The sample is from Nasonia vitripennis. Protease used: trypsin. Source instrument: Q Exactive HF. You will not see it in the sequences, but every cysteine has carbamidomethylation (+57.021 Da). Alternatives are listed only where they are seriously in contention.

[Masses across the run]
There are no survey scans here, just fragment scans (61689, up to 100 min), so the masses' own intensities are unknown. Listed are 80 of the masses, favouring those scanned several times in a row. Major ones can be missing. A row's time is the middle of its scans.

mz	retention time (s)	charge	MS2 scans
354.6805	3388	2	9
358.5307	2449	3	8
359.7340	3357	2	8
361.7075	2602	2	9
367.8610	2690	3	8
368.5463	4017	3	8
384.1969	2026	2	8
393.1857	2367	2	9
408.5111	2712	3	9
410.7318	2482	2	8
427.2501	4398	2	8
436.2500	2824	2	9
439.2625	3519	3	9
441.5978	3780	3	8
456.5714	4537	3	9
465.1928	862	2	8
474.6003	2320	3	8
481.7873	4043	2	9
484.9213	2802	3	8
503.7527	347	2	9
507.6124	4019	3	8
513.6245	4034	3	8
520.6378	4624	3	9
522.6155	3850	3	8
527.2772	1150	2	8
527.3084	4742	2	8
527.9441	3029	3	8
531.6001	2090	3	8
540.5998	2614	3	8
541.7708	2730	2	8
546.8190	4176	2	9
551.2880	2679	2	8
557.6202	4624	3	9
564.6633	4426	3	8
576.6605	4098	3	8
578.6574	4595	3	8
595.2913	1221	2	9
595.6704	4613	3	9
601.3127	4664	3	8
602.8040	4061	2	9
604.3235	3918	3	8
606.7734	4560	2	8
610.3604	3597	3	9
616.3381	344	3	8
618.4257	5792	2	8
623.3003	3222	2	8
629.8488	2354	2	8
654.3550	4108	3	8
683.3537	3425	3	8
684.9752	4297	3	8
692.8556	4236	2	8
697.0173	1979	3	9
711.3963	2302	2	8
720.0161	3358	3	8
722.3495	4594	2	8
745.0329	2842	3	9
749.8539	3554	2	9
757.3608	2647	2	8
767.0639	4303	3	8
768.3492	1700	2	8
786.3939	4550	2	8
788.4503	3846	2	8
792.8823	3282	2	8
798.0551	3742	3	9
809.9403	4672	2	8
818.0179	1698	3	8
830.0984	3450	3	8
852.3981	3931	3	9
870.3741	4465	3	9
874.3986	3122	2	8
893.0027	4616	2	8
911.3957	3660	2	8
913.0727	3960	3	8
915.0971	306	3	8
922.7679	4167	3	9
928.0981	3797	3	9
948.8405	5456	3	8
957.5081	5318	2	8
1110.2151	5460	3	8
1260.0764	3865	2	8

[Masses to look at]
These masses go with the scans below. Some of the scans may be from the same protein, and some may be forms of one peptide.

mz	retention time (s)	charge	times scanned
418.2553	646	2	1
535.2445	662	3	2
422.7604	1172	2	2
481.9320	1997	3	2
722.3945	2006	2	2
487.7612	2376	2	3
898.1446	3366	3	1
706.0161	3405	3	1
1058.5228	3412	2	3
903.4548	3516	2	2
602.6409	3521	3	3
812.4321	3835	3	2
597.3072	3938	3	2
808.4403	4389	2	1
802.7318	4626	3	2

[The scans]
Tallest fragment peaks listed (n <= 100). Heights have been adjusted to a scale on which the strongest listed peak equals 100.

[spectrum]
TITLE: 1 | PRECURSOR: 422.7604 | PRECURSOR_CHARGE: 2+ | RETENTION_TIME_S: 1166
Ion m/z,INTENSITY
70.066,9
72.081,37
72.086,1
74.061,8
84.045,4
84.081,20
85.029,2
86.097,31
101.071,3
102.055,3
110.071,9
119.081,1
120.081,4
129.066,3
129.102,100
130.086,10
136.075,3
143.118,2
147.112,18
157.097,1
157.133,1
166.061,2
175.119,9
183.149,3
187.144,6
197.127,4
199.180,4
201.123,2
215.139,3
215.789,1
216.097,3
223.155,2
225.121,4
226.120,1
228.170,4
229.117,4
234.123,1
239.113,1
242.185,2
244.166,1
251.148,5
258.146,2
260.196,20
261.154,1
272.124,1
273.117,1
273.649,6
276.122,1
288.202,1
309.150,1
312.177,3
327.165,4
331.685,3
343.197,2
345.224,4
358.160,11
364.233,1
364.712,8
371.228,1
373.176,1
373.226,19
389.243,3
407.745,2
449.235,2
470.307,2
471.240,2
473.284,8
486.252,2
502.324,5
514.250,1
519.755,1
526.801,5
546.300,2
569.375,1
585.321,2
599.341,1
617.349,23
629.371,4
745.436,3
Call: VKDLEIK (near certain, 99%)
What each peak is: 72.081 [imm. V], 84.045 [imm. E-H2O], 84.081 [imm. K-NH3], 86.097 [imm. L/I], 102.055 [imm. E], 129.102 [y1-H2O], 130.086 [y1-NH3], 147.112 [y1], 228.170 [b2], 242.185 [y2-H2O], 260.196 [y2], 343.197 [b3], 358.160 [internal-DLE], 364.712 [y6-NH3++], 371.228 [y3-H2O], 373.226 [y6++], 389.243 [y3], 471.240 [internal-DLEI], 486.252 [internal-KDLE], 502.324 [y4], 585.321 [b5], 599.341 [y5-H2O], 617.349 [y5]

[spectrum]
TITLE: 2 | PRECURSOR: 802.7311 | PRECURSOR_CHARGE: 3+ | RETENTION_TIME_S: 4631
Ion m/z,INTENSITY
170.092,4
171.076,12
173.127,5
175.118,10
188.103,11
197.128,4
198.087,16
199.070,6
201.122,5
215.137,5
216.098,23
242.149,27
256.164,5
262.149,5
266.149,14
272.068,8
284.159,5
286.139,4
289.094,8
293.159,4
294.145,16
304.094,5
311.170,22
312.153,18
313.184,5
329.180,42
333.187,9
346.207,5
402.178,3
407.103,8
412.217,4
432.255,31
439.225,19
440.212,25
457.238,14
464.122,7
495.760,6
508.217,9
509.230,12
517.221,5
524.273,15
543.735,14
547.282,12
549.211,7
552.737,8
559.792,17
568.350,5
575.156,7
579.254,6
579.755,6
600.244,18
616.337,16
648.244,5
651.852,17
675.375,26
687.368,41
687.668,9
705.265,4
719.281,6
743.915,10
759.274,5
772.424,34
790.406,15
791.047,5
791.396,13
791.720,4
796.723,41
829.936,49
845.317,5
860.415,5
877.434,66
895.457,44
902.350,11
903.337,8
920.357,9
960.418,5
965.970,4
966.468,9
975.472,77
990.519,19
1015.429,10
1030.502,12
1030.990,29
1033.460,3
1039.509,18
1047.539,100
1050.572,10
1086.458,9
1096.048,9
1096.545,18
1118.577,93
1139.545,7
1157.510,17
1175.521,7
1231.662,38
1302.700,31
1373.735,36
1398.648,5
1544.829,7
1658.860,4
Call: QSLQCMDGIAALAGISDKDVASR (near certain, 99%)
What each peak is: 173.127 [internal-SL-CO], 175.118 [y1], 188.103 [a2], 198.087 [b2-H2O], 199.070 [b2-NH3], 201.122 [internal-SL], 216.098 [b2], 242.149 [internal-LQ], 256.164 [internal-IAA], 262.149 [y2], 286.139 [internal-DGI], 289.094 [internal-QC], 304.094 [internal-MDG], 311.170 [b3-H2O], 312.153 [b3-NH3], 313.184 [internal-GIAA], 329.180 [b3], 333.187 [y3], 402.178 [internal-LQC], 407.103 [internal-CMD], 432.255 [y4], 439.225 [y8++], 440.212 [b4-NH3], 457.238 [b4], 464.122 [internal-CMDG], 495.760 [y9++], 524.273 [y10++], 547.282 [y5], 559.792 [y11++], 600.244 [b5-NH3], 616.337 [y12++], 651.852 [y13++], 675.375 [y6], 687.368 [y14++], 743.915 [y15++], 772.424 [y16++], 790.406 [y7], 796.723 [prec-H2O+++], 829.936 [y17++], 845.317 [b7-H2O], 860.415 [y8-NH3], 877.434 [y8], 895.457 [y18++], 902.350 [b8-H2O], 903.337 [b8-NH3], 920.357 [b8], 966.468 [y19-H2O++], 975.472 [y19++], 990.519 [y9], 1015.429 [b9-H2O], 1030.502 [y10-NH3], 1030.990 [y20-NH3++], 1039.509 [y20++], 1047.539 [y10], 1086.458 [b10-H2O], 1096.048 [y21++], 1096.545 [y21++ 13C], 1118.577 [y11], 1157.510 [b11-H2O], 1175.521 [b11], 1231.662 [y12], 1302.700 [y13], 1373.735 [y14], 1398.648 [b14-H2O], 1658.860 [y17]

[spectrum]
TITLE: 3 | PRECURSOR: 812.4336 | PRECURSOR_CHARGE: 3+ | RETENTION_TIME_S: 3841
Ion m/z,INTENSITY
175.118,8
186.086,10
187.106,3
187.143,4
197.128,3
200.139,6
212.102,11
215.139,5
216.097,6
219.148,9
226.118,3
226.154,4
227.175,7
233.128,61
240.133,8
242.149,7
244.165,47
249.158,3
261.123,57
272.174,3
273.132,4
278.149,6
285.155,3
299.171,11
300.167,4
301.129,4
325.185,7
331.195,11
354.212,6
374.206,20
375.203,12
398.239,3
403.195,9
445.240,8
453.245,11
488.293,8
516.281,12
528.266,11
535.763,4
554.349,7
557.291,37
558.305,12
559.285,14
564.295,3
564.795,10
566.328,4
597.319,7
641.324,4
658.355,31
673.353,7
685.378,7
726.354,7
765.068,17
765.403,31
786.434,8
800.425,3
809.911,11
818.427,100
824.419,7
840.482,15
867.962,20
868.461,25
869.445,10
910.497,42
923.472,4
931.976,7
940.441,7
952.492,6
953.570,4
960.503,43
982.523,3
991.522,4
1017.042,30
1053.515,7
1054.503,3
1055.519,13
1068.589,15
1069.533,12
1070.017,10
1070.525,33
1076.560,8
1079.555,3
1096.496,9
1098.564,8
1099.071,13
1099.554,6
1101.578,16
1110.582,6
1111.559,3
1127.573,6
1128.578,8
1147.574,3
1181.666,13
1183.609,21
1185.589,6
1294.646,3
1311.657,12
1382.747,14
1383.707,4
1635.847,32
Call: AAPYLGQVPNLQICPQKPESPK (near certain, 99%)
What each peak is: 186.086 [internal-GQ], 197.128 [internal-VP], 212.102 [internal-PN], 226.118 [internal-PQ], 226.154 [y2-H2O], 233.128 [internal-PY-CO], 240.133 [b3], 242.149 [internal-LQ], 244.165 [y2], 261.123 [internal-PY], 285.155 [internal-GQV], 299.171 [internal-LGQ], 325.185 [internal-QVP], 331.195 [y3], 354.212 [internal-PQK], 374.206 [internal-PYL], 375.203 [a4], 398.239 [internal-LGQV], 403.195 [b4], 445.240 [internal-APYL], 453.245 [internal-PNLQ], 516.281 [b5], 535.763 [y9++], 557.291 [y5], 559.285 [internal-PYLGQ], 566.328 [internal-PNLQI], 658.355 [internal-PYLGQV], 685.378 [y6], 726.354 [internal-PNLQIC], 765.068 [y20+++], 765.403 [y20+++ 13C], 800.425 [b8], 809.911 [y14-NH3++], 818.427 [y14++], 867.962 [y15++], 868.461 [y15++ 13C], 910.497 [y8], 923.472 [y16-NH3++], 960.503 [y17++], 1017.042 [y18++], 1070.525 [y9], 1098.564 [y19++], 1099.071 [y19++ 13C], 1183.609 [y10], 1294.646 [y11-NH3], 1311.657 [y11], 1635.847 [y14]

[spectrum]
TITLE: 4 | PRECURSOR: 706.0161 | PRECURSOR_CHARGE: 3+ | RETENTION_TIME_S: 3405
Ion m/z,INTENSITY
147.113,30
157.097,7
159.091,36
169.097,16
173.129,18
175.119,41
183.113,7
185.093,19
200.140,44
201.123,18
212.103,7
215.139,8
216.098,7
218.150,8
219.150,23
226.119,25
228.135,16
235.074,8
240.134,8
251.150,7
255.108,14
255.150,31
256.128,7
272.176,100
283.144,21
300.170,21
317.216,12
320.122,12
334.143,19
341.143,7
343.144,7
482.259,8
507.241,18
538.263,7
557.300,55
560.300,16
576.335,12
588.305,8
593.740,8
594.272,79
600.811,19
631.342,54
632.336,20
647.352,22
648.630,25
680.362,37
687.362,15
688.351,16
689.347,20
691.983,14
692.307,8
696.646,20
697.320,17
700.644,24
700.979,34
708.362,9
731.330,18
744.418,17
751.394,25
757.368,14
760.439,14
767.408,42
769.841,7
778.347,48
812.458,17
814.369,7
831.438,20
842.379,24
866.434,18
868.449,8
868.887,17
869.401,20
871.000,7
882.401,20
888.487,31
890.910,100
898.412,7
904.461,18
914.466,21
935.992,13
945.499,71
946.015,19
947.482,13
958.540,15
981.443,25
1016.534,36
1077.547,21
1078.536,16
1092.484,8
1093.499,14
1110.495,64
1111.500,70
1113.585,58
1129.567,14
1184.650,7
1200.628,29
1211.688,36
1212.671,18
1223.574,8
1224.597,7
Call: GSQPSVCSISPAGGSLANEVAK (near certain, 99%)
What each peak is: 147.113 [y1], 200.140 [y2-H2O], 201.123 [y2-NH3], 218.150 [y2], 226.119 [internal-PAG], 255.108 [b3-H2O], 256.128 [internal-SPA], 317.216 [y3], 538.263 [b6-H2O], 557.300 [y12++], 560.300 [y5], 600.811 [y13++], 631.342 [y6], 744.418 [y7], 888.487 [y9], 898.412 [b9-H2O], 945.499 [y10], 1016.534 [y11], 1113.585 [y12], 1200.628 [y13]

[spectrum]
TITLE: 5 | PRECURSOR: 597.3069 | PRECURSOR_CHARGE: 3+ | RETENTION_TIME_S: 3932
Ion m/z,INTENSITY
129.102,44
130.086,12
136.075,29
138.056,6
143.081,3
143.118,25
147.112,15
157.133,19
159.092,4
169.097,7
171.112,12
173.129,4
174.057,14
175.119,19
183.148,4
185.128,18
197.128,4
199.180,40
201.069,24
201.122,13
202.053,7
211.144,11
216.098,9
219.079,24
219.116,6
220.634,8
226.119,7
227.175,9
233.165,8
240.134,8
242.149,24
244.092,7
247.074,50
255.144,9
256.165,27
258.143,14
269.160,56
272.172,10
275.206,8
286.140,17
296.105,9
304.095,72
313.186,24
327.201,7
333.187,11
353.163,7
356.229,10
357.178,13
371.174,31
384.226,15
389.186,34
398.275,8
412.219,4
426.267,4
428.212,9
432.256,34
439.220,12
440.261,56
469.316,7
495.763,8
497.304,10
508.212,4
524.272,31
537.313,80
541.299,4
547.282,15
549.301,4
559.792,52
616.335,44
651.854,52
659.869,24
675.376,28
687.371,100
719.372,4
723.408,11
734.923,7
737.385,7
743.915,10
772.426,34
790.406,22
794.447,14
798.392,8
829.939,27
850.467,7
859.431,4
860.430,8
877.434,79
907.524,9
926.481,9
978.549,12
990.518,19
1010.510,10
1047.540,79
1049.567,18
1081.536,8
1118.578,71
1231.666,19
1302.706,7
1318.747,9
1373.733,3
Against scan 2, this peptide measures about 616.27 Da lighter. Recurring here: that scan's y12++, y13, y13++, y14, y14++, y15++, y16++ and y17++.
Call: MDGIAALAGISDKDVASR (near certain, 99%)
What each peak is: 143.081 [internal-AA], 143.118 [internal-GI-CO], 157.133 [internal-IA-CO], 171.112 [internal-GI], 173.129 [internal-IS-CO], 175.119 [y1], 185.128 [internal-IA], 201.122 [internal-IS], 219.079 [a2], 240.134 [internal-GIS-H2O], 242.149 [internal-GIA], 247.074 [b2], 256.165 [internal-IAA], 258.143 [internal-GIS], 286.140 [internal-DGI], 304.095 [b3], 313.186 [internal-GIAA], 327.201 [internal-AALA], 333.187 [y3], 357.178 [internal-DGIA], 432.256 [y4], 439.220 [y8++], 495.763 [y9++], 524.272 [y10++], 547.282 [y5], 559.792 [y11++], 616.335 [y12++], 651.854 [y13++], 675.376 [y6], 687.371 [y14++], 743.915 [y15++], 772.426 [y16++], 790.406 [y7], 829.939 [y17++], 859.431 [y8-H2O], 877.434 [y8], 990.518 [y9], 1047.540 [y10], 1118.578 [y11], 1231.666 [y12], 1302.706 [y13], 1373.733 [y14]

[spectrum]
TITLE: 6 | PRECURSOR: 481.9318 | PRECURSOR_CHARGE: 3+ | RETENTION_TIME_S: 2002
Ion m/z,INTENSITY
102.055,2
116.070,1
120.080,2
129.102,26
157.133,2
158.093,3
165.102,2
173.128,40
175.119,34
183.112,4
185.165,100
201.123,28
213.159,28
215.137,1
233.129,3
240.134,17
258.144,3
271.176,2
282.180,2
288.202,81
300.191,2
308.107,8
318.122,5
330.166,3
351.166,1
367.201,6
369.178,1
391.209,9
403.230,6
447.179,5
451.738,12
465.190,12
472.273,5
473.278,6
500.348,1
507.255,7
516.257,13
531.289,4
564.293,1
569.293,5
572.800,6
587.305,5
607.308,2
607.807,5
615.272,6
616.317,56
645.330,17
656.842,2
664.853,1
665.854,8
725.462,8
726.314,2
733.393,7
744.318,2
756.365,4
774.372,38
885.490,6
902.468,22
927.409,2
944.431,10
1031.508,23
Call: LVSLEKENQDLR (near certain, 99%)
What each peak is: 102.055 [imm. E], 158.093 [y1-NH3], 173.128 [internal-SL-CO], 175.119 [y1], 183.112 [internal-SL-H2O], 185.165 [a2], 201.123 [internal-SL], 213.159 [b2], 240.134 [internal-EK-H2O], 258.144 [internal-EK], 271.176 [y2-NH3], 282.180 [b3-H2O], 288.202 [y2], 300.191 [b3], 330.166 [internal-SLE], 403.230 [y3], 451.738 [y7++], 507.255 [y8-H2O++], 516.257 [y8++], 531.289 [y4], 564.293 [y9-NH3++], 572.800 [y9++], 607.308 [y10-H2O++], 607.807 [y10-NH3++], 616.317 [y10++], 645.330 [y5], 656.842 [y11-H2O++], 665.854 [y11++], 756.365 [y6-H2O], 774.372 [y6], 902.468 [y7], 1031.508 [y8]

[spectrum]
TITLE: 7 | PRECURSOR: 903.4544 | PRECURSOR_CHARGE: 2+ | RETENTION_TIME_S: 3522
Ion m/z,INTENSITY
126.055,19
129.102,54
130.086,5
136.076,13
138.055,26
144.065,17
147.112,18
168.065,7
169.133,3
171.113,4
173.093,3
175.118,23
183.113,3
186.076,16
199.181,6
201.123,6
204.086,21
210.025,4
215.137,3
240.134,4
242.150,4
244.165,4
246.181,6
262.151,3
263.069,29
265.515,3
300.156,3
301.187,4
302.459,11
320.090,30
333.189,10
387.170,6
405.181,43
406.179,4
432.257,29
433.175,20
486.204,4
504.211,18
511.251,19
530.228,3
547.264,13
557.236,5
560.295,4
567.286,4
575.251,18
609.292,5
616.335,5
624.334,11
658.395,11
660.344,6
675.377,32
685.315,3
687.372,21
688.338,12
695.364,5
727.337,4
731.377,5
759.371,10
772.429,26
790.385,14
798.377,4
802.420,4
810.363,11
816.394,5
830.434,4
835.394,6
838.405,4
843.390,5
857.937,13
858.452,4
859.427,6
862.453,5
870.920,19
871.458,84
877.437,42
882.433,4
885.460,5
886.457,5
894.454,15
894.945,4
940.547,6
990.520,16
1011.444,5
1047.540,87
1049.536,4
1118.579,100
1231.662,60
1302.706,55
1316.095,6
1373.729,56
Compared with scan 5, this peptide measures about 16.00 Da heavier. The peaks in common include scan 5's y10, y11, y12, y12++, y13, y14, y14++ and y16++. Shifted by that mass: scan 5's b2 to 263.069, b3 to 320.090.
Call: M[Oxidation]DGIAALAGISDKDVASR (near certain, 99%)
What each peak is: 171.113 [internal-GI], 175.118 [y1], 183.113 [internal-IS-H2O], 201.123 [internal-IS], 242.150 [internal-GIA], 262.151 [y2], 263.069 [b2], 320.090 [b3], 333.189 [y3], 405.181 [a4], 432.257 [y4], 433.175 [b4], 486.204 [b5-H2O], 504.211 [b5], 511.251 [b6-CH4SO], 557.236 [b6-H2O], 575.251 [b6], 616.335 [y12++], 624.334 [b7-CH4SO], 675.377 [y6], 687.372 [y14++], 688.338 [b7], 731.377 [a8], 759.371 [b8], 772.429 [y16++], 798.377 [b9-H2O], 816.394 [b9], 859.427 [y8-H2O], 871.458 [prec-CH4SO++], 877.437 [y8], 894.454 [prec-H2O++], 894.945 [prec-NH3++], 990.520 [y9], 1047.540 [y10], 1118.579 [y11], 1231.662 [y12], 1302.706 [y13], 1373.729 [y14]

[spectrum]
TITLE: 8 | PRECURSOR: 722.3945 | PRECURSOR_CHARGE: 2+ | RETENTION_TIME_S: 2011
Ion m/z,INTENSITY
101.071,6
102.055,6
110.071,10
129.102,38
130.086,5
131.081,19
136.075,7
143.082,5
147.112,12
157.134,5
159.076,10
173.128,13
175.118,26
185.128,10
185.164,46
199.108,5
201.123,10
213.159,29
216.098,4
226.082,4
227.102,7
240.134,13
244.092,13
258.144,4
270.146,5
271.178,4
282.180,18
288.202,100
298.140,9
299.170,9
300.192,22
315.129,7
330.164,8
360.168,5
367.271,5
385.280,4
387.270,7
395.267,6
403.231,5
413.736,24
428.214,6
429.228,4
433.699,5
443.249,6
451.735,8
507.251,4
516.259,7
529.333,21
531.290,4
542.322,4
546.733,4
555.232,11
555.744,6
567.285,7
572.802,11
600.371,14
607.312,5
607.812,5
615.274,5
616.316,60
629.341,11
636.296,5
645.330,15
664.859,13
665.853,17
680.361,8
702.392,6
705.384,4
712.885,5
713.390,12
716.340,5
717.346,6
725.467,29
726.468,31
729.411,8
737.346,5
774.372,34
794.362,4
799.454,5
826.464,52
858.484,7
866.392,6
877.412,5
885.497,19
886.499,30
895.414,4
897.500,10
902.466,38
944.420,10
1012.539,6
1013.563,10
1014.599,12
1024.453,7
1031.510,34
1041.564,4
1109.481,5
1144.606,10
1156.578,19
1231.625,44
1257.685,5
Same neutral mass as scan 6, in a different charge state and at about the same time. Recurring here: scan 6's y6, y7, y7++, y8, y8++, y9++, y10++ and y11++.
Call: LVSLEKENQDLR (near certain, 99%)
What each peak is: 101.071 [imm. Q], 102.055 [imm. E], 173.128 [internal-SL-CO], 175.118 [y1], 185.164 [a2], 201.123 [internal-SL], 213.159 [b2], 216.098 [internal-EN-CO], 226.082 [internal-EN-H2O], 240.134 [internal-EK-H2O], 244.092 [internal-EN], 258.144 [internal-EK], 271.178 [y2-NH3], 282.180 [b3-H2O], 288.202 [y2], 300.192 [b3], 330.164 [internal-SLE], 395.267 [b4-H2O], 403.231 [y3], 451.735 [y7++], 507.251 [y8-H2O++], 516.259 [y8++], 531.290 [y4], 542.322 [b5], 572.802 [y9++], 607.312 [y10-H2O++], 607.812 [y10-H2O++ 13C], 616.316 [y10++], 645.330 [y5], 665.853 [y11++], 713.390 [prec-H2O++], 774.372 [y6], 799.454 [b7], 902.466 [y7], 1013.563 [a9], 1031.510 [y8], 1041.564 [b9], 1156.578 [b10], 1231.625 [y10]
Probably co-isolated: IANEKCPQIVIR [z=2] - 185.128 [b2], 299.170 [b3], 387.270 [y3], 428.214 [b4], 716.340 [b6], 725.467 [y6], 885.497 [y7]

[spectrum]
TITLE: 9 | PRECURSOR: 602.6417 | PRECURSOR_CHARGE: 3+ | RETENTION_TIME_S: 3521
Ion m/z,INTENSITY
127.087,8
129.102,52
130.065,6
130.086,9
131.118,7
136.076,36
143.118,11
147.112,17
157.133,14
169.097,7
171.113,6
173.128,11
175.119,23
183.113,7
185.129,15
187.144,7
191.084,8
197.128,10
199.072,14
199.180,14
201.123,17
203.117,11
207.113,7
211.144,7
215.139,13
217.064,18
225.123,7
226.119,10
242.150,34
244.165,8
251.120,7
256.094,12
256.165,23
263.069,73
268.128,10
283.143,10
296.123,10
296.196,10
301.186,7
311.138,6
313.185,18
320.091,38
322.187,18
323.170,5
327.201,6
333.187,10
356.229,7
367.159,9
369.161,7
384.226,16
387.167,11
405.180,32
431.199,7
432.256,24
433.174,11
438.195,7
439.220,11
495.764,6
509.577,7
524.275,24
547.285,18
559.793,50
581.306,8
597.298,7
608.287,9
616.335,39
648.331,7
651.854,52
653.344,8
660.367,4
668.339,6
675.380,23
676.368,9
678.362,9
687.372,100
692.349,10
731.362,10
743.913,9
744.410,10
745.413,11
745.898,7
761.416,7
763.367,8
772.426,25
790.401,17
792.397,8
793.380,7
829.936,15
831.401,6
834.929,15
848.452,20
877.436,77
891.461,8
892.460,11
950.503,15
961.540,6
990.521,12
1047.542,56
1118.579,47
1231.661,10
The same neutral mass as scan 7, at another charge and at about the same time. Shared peaks include scan 7's y8, y9, y10, y11, y12, y12++, y14++ and y16++.
Call: M[Oxidation]DGIAALAGISDKDVASR (near certain, 99%)
What each peak is: 143.118 [internal-GI-CO], 157.133 [internal-IA-CO], 171.113 [internal-GI], 173.128 [internal-IS-CO], 175.119 [y1], 183.113 [internal-IS-H2O], 185.129 [internal-IA], 199.072 [b2-CH4SO], 201.123 [internal-IS], 242.150 [internal-GIA], 256.094 [b3-CH4SO], 256.165 [internal-IAA], 263.069 [b2], 313.185 [internal-GIAA], 320.091 [b3], 327.201 [internal-AALA], 333.187 [y3], 405.180 [a4], 432.256 [y4], 433.174 [b4], 439.220 [y8++], 495.764 [y9++], 524.275 [y10++], 547.285 [y5], 559.793 [y11++], 581.306 [prec-CH4SO+++], 616.335 [y12++], 651.854 [y13++], 675.380 [y6], 678.362 [y14-H2O++], 687.372 [y14++], 743.913 [y15++], 744.410 [y15++ 13C], 772.426 [y16++], 790.401 [y7], 829.936 [y17++], 877.436 [y8], 990.521 [y9], 1047.542 [y10], 1118.579 [y11], 1231.661 [y12]

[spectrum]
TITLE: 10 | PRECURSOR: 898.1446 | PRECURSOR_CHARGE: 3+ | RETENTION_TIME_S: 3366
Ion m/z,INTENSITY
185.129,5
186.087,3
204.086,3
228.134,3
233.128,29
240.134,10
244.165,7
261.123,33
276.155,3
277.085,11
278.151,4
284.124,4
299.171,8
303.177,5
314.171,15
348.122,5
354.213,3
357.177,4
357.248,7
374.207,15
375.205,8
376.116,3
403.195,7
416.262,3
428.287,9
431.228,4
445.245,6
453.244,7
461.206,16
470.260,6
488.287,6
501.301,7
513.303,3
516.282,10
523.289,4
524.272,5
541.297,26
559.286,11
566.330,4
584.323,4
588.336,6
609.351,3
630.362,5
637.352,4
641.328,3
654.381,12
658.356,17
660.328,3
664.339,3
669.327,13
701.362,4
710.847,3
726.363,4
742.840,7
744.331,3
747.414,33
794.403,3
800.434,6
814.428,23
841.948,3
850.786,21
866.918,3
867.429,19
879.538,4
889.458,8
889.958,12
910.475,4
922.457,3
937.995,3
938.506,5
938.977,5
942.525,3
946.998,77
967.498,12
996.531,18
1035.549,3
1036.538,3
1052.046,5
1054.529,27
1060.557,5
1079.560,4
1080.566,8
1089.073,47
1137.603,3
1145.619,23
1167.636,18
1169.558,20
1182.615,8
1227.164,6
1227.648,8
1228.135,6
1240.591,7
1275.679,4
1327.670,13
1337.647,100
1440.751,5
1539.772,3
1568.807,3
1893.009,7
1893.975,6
Relative to scan 3, this peptide measures about 257.13 Da heavier. The peaks in common include that scan's b3, b4, b5 and b8. Shifted by that mass: that scan's y2 to 501.301 (y4 here), y3 to 588.336 (y5 here), y5 to 814.428 (y7 here), y6 to 942.525 (y8 here), y8 to 1167.636 (y10 here).
Call: AAPYLGQVPNLQICPQKPESPKEK (near certain, 99%)
What each peak is: 240.134 [b3], 276.155 [y2], 299.171 [internal-LGQ], 354.213 [internal-PQK], 374.207 [internal-PYL], 375.205 [a4], 403.195 [b4], 431.228 [internal-PYLG], 445.245 [internal-APYL], 453.244 [internal-PNLQ], 488.287 [a5], 501.301 [y4], 516.282 [b5], 559.286 [internal-PYLGQ], 566.330 [internal-PNLQI], 584.323 [y10++], 588.336 [y5], 658.356 [internal-PYLGQV], 664.339 [y11++], 701.362 [b7], 726.363 [internal-PNLQIC], 800.434 [b8], 814.428 [y7], 850.786 [y22+++], 889.458 [y15-H2O++], 889.958 [y15-NH3++], 937.995 [y16-H2O++], 942.525 [y8], 946.998 [y16++], 996.531 [y17++], 1052.046 [y18-NH3++], 1060.557 [y18++], 1080.566 [y19-NH3++], 1089.073 [y19++], 1145.619 [y20++], 1167.636 [y10], 1275.679 [y22++], 1327.670 [y11], 1440.751 [y12], 1568.807 [y13], 1893.009 [y16]

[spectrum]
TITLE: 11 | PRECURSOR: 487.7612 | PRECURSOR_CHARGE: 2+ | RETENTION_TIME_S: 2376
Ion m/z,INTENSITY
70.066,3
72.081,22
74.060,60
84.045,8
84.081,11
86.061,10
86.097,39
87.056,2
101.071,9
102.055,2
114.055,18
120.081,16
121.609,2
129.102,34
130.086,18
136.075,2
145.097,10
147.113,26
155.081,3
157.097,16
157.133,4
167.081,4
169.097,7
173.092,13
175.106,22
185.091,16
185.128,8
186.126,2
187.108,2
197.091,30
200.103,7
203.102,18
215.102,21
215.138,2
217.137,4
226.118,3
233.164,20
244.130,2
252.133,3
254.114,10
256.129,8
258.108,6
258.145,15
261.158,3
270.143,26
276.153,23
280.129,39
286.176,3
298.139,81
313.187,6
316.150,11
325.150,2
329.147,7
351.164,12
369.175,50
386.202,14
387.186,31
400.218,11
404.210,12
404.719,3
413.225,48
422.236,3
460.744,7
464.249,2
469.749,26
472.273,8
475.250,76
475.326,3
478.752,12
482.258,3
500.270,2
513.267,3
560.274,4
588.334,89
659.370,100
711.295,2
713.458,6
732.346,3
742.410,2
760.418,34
Call: [Acetyl]-ATTALAQEK (near certain, 99%)
What each peak is: 74.060 [imm. T], 84.045 [imm. E-H2O], 84.081 [imm. K-NH3], 86.061 [a1], 86.097 [imm. L/I], 101.071 [imm. Q], 102.055 [imm. E], 114.055 [b1], 129.102 [y1-H2O], 130.086 [y1-NH3], 145.097 [internal-TA-CO], 147.113 [y1], 155.081 [internal-TA-H2O], 157.133 [internal-AL-CO], 173.092 [internal-TA], 175.106 [internal-TT-CO], 185.091 [internal-TT-H2O], 185.128 [internal-AL], 187.108 [a2], 197.091 [b2-H2O], 200.103 [internal-AQ], 203.102 [internal-TT], 215.102 [b2], 258.108 [internal-QE], 258.145 [y2-H2O], 276.153 [y2], 286.176 [internal-TAL], 298.139 [b3-H2O], 313.187 [internal-LAQ], 316.150 [b3], 329.147 [internal-AQE], 369.175 [b4-H2O], 386.202 [y3-H2O], 387.186 [b4], 404.210 [y3], 472.273 [a5], 475.250 [y4], 478.752 [prec-H2O++], 482.258 [b5-H2O], 500.270 [b5], 588.334 [y5], 659.370 [y6], 742.410 [y7-H2O], 760.418 [y7]

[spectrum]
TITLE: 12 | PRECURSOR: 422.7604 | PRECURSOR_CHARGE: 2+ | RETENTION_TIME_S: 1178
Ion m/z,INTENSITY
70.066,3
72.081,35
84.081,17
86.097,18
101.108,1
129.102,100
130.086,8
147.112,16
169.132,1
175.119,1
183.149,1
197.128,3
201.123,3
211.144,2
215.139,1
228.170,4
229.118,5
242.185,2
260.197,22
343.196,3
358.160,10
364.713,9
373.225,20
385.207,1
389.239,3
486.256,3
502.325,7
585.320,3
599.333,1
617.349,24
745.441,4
Same precursor as scan 1 and at about the same time. Shared peaks include scan 1's b3, b5, y1, y2, y3, y4, y5 and y6++.
Call: VKDLEIK (near certain, 99%)
What each peak is: 72.081 [imm. V], 84.081 [imm. K-NH3], 86.097 [imm. L/I], 101.108 [imm. K], 129.102 [y1-H2O], 130.086 [y1-NH3], 147.112 [y1], 201.123 [internal-DL-CO], 211.144 [b2-NH3], 228.170 [b2], 229.118 [internal-DL], 242.185 [y2-H2O], 260.197 [y2], 343.196 [b3], 358.160 [internal-DLE], 364.713 [y6-NH3++], 373.225 [y6++], 389.239 [y3], 486.256 [internal-KDLE], 502.325 [y4], 585.320 [b5], 599.333 [y5-H2O], 617.349 [y5], 745.441 [y6]

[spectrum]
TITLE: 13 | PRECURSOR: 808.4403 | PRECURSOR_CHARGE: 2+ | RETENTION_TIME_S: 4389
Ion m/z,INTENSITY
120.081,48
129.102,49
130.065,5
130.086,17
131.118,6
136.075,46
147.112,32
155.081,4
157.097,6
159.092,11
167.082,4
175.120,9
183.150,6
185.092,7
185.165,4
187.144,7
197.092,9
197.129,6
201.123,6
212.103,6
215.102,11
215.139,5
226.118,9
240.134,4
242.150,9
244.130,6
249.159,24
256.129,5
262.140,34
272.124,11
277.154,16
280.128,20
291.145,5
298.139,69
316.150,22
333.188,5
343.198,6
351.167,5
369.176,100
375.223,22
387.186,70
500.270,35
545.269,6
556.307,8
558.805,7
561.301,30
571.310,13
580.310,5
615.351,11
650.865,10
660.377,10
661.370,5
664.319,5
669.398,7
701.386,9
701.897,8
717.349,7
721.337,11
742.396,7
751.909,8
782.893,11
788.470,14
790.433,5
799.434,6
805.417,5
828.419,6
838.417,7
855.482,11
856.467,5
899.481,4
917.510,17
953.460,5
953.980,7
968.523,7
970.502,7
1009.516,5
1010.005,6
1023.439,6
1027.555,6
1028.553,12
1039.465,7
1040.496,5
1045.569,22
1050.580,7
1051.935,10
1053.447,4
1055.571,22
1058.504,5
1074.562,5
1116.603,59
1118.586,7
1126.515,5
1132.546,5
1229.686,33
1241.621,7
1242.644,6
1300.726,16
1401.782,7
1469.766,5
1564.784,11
Against scan 11, this peptide measures about 641.36 Da heavier. Shared peaks include that scan's b2, b3, b4, b5 and y1. Shifted by that mass: scan 11's y2 to 917.510 (y7 here), y3 to 1045.569 (y8 here), y4 to 1116.603 (y9 here), y5 to 1229.686 (y10 here), y6 to 1300.726 (y11 here).
Call: [Acetyl]-ATTALAQEKVWLDK (near certain, 99%)
What each peak is: 129.102 [y1-H2O], 130.086 [y1-NH3], 147.112 [y1], 159.092 [imm. W], 197.092 [b2-H2O], 215.102 [b2], 244.130 [y2-H2O], 262.140 [y2], 298.139 [b3-H2O], 316.150 [b3], 369.176 [b4-H2O], 375.223 [y3], 387.186 [b4], 500.270 [b5], 558.805 [y9++], 561.301 [y4], 571.310 [b6], 615.351 [y10++], 650.865 [y11++], 660.377 [y5], 701.386 [y12++], 751.909 [y13++], 788.470 [y6], 799.434 [prec-H2O++], 917.510 [y7], 1027.555 [y8-H2O], 1045.569 [y8], 1055.571 [b10], 1116.603 [y9], 1229.686 [y10], 1300.726 [y11], 1401.782 [y12], 1469.766 [b13]

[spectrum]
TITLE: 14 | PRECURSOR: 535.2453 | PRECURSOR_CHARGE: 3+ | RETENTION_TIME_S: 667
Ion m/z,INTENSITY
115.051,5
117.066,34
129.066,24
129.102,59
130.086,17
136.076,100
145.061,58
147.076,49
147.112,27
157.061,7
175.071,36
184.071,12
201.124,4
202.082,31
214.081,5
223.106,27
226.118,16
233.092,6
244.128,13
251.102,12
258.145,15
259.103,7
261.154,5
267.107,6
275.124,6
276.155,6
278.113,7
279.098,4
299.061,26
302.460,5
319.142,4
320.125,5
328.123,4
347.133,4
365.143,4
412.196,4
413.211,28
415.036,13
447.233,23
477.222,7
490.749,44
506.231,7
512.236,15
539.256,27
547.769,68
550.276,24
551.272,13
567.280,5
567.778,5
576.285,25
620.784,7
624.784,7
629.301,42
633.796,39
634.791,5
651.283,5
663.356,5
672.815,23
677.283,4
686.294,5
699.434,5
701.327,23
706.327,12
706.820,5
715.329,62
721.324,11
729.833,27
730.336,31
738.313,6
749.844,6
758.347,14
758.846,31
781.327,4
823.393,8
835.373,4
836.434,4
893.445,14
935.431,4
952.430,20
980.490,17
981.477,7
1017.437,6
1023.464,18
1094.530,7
Call: SSYDKAECLHHEK (near certain, 99%)
What each peak is: 129.102 [y1-H2O], 130.086 [y1-NH3], 136.076 [imm. Y], 147.076 [a2], 147.112 [y1], 157.061 [b2-H2O], 175.071 [b2], 223.106 [internal-SY-CO], 233.092 [internal-SY-H2O], 244.128 [internal-DK], 251.102 [internal-SY], 258.145 [y2-H2O], 267.107 [internal-HE], 275.124 [internal-HH], 276.155 [y2], 279.098 [internal-YD], 320.125 [b3-H2O], 412.196 [y6++], 413.211 [y3], 477.222 [y11+++], 506.231 [y12+++], 512.236 [y8++], 550.276 [y4], 567.280 [y9-H2O++], 567.778 [y9-H2O++ 13C], 576.285 [y9++], 633.796 [y10++], 663.356 [y5], 706.327 [y11-H2O++], 706.820 [y11-NH3++], 715.329 [y11++], 749.844 [y12-H2O++], 758.846 [y12++], 781.327 [b7], 823.393 [y6], 952.430 [y7], 1023.464 [y8]

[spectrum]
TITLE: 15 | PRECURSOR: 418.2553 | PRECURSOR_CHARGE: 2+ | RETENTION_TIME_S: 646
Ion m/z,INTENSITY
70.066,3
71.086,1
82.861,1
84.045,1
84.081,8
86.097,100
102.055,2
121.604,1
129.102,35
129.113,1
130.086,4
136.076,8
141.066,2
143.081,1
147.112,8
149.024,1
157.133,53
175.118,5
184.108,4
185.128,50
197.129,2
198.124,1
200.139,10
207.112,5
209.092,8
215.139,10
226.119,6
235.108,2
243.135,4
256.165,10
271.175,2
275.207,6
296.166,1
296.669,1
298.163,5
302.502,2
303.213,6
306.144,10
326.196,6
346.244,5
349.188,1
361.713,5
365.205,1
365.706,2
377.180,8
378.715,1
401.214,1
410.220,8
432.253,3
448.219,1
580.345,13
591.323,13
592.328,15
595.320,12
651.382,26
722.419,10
Call: LAAYAAKK (near certain, 99%)
What each peak is: 84.081 [imm. K-NH3], 86.097 [imm. L/I], 129.102 [y1-H2O], 130.086 [y1-NH3], 136.076 [imm. Y], 143.081 [internal-AA], 147.112 [y1], 157.133 [a2], 185.128 [b2], 200.139 [internal-AK], 207.112 [internal-AY-CO], 235.108 [internal-AY], 256.165 [b3], 271.175 [internal-AAK], 275.207 [y2], 306.144 [internal-AAY], 326.196 [y6++], 346.244 [y3], 361.713 [y7++], 377.180 [internal-AAYA], 401.214 [b4-H2O], 580.345 [y5], 651.382 [y6], 722.419 [y7]

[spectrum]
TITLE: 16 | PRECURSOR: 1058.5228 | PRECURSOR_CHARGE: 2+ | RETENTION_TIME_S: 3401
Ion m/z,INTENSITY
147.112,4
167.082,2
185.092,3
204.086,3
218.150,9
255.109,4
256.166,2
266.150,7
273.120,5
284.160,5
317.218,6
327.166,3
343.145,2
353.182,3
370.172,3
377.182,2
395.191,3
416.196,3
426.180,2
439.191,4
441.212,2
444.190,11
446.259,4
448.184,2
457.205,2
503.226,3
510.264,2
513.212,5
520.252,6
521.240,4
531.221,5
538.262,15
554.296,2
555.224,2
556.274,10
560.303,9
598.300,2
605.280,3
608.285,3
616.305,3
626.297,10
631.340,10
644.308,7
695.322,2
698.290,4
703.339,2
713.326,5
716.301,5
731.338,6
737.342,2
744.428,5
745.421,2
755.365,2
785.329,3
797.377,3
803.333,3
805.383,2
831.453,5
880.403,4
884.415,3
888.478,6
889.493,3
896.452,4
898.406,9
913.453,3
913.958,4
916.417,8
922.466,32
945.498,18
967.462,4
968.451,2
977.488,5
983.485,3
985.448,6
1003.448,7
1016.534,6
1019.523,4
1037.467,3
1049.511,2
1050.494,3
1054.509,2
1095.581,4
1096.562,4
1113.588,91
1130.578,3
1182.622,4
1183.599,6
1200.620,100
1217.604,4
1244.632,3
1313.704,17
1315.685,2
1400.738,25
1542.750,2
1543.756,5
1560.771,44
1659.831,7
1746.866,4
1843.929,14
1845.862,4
Same neutral mass as scan 4, at another charge and at about the same time. Recurring here: that scan's y5, y6, y7, y9, y10, y11, y12 and y13.
Call: GSQPSVCSISPAGGSLANEVAK (near certain, 99%)
What each peak is: 147.112 [y1], 167.082 [internal-PS-H2O], 185.092 [internal-PS], 218.150 [y2], 255.109 [b3-H2O], 266.150 [internal-PSV-H2O], 273.120 [b3], 284.160 [internal-PSV], 317.218 [y3], 370.172 [b4], 439.191 [b5-H2O], 444.190 [internal-PSVC], 446.259 [y4], 448.184 [internal-CSIS], 457.205 [b5], 531.221 [internal-PSVCS], 538.262 [b6-H2O], 556.274 [b6], 560.303 [y5], 631.340 [y6], 644.308 [internal-PSVCSI], 698.290 [b7-H2O], 716.301 [b7], 744.428 [y7], 785.329 [b8-H2O], 803.333 [b8], 831.453 [y8], 888.478 [y9], 898.406 [b9-H2O], 913.453 [y19-H2O++], 913.958 [y19-NH3++], 916.417 [b9], 922.466 [y19++], 945.498 [y10], 977.488 [y20-H2O++], 985.448 [b10-H2O], 1003.448 [b10], 1016.534 [y11], 1049.511 [prec-H2O++], 1095.581 [y12-H2O], 1096.562 [y12-NH3], 1113.588 [y12], 1183.599 [y13-NH3], 1200.620 [y13], 1313.704 [y14], 1400.738 [y15], 1542.750 [y16-H2O], 1560.771 [y16], 1659.831 [y17], 1746.866 [y18], 1843.929 [y19]

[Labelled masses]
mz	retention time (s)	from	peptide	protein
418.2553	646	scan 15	LAAYAAKK	Elongation factor 1-delta (A0A7M7LIX1)
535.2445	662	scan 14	SSYDKAECLHHEK	Elongation factor 1-delta (A0A7M7LIX1)
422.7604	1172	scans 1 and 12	VKDLEIK	Elongation factor 1-delta (A0A7M7LIX1)
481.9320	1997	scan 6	LVSLEKENQDLR	Elongation factor 1-delta (A0A7M7LIX1)
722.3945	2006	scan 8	LVSLEKENQDLR	Elongation factor 1-delta (A0A7M7LIX1)
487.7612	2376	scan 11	[Acetyl]-ATTALAQEK	Elongation factor 1-delta (A0A7M7LIX1)
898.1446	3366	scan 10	AAPYLGQVPNLQICPQKPESPKEK	Elongation factor 1-delta (A0A7M7LIX1)
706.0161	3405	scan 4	GSQPSVCSISPAGGSLANEVAK	Elongation factor 1-delta (A0A7M7LIX1)
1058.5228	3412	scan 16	GSQPSVCSISPAGGSLANEVAK	Elongation factor 1-delta (A0A7M7LIX1)
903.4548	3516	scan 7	M[Oxidation]DGIAALAGISDKDVASR	Elongation factor 1-delta (A0A7M7LIX1)
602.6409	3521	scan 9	M[Oxidation]DGIAALAGISDKDVASR	Elongation factor 1-delta (A0A7M7LIX1)
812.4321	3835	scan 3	AAPYLGQVPNLQICPQKPESPK	Elongation factor 1-delta (A0A7M7LIX1)
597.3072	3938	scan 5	MDGIAALAGISDKDVASR	Elongation factor 1-delta (A0A7M7LIX1)
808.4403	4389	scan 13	[Acetyl]-ATTALAQEKVWLDK	Elongation factor 1-delta (A0A7M7LIX1)
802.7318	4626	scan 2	QSLQCMDGIAALAGISDKDVASR	Elongation factor 1-delta (A0A7M7LIX1)

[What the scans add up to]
- Scans 1, 2, 3, 4, 5, 6, 7, 8, 9, 10, 11, 12, 13, 14, 15 and 16: 11 peptides of Elongation factor 1-delta (100117276, A0A7M7LIX1). These scans cover residues 2-28, 183-204, 211-245, 262-292 and 325-332 of its 427 residues.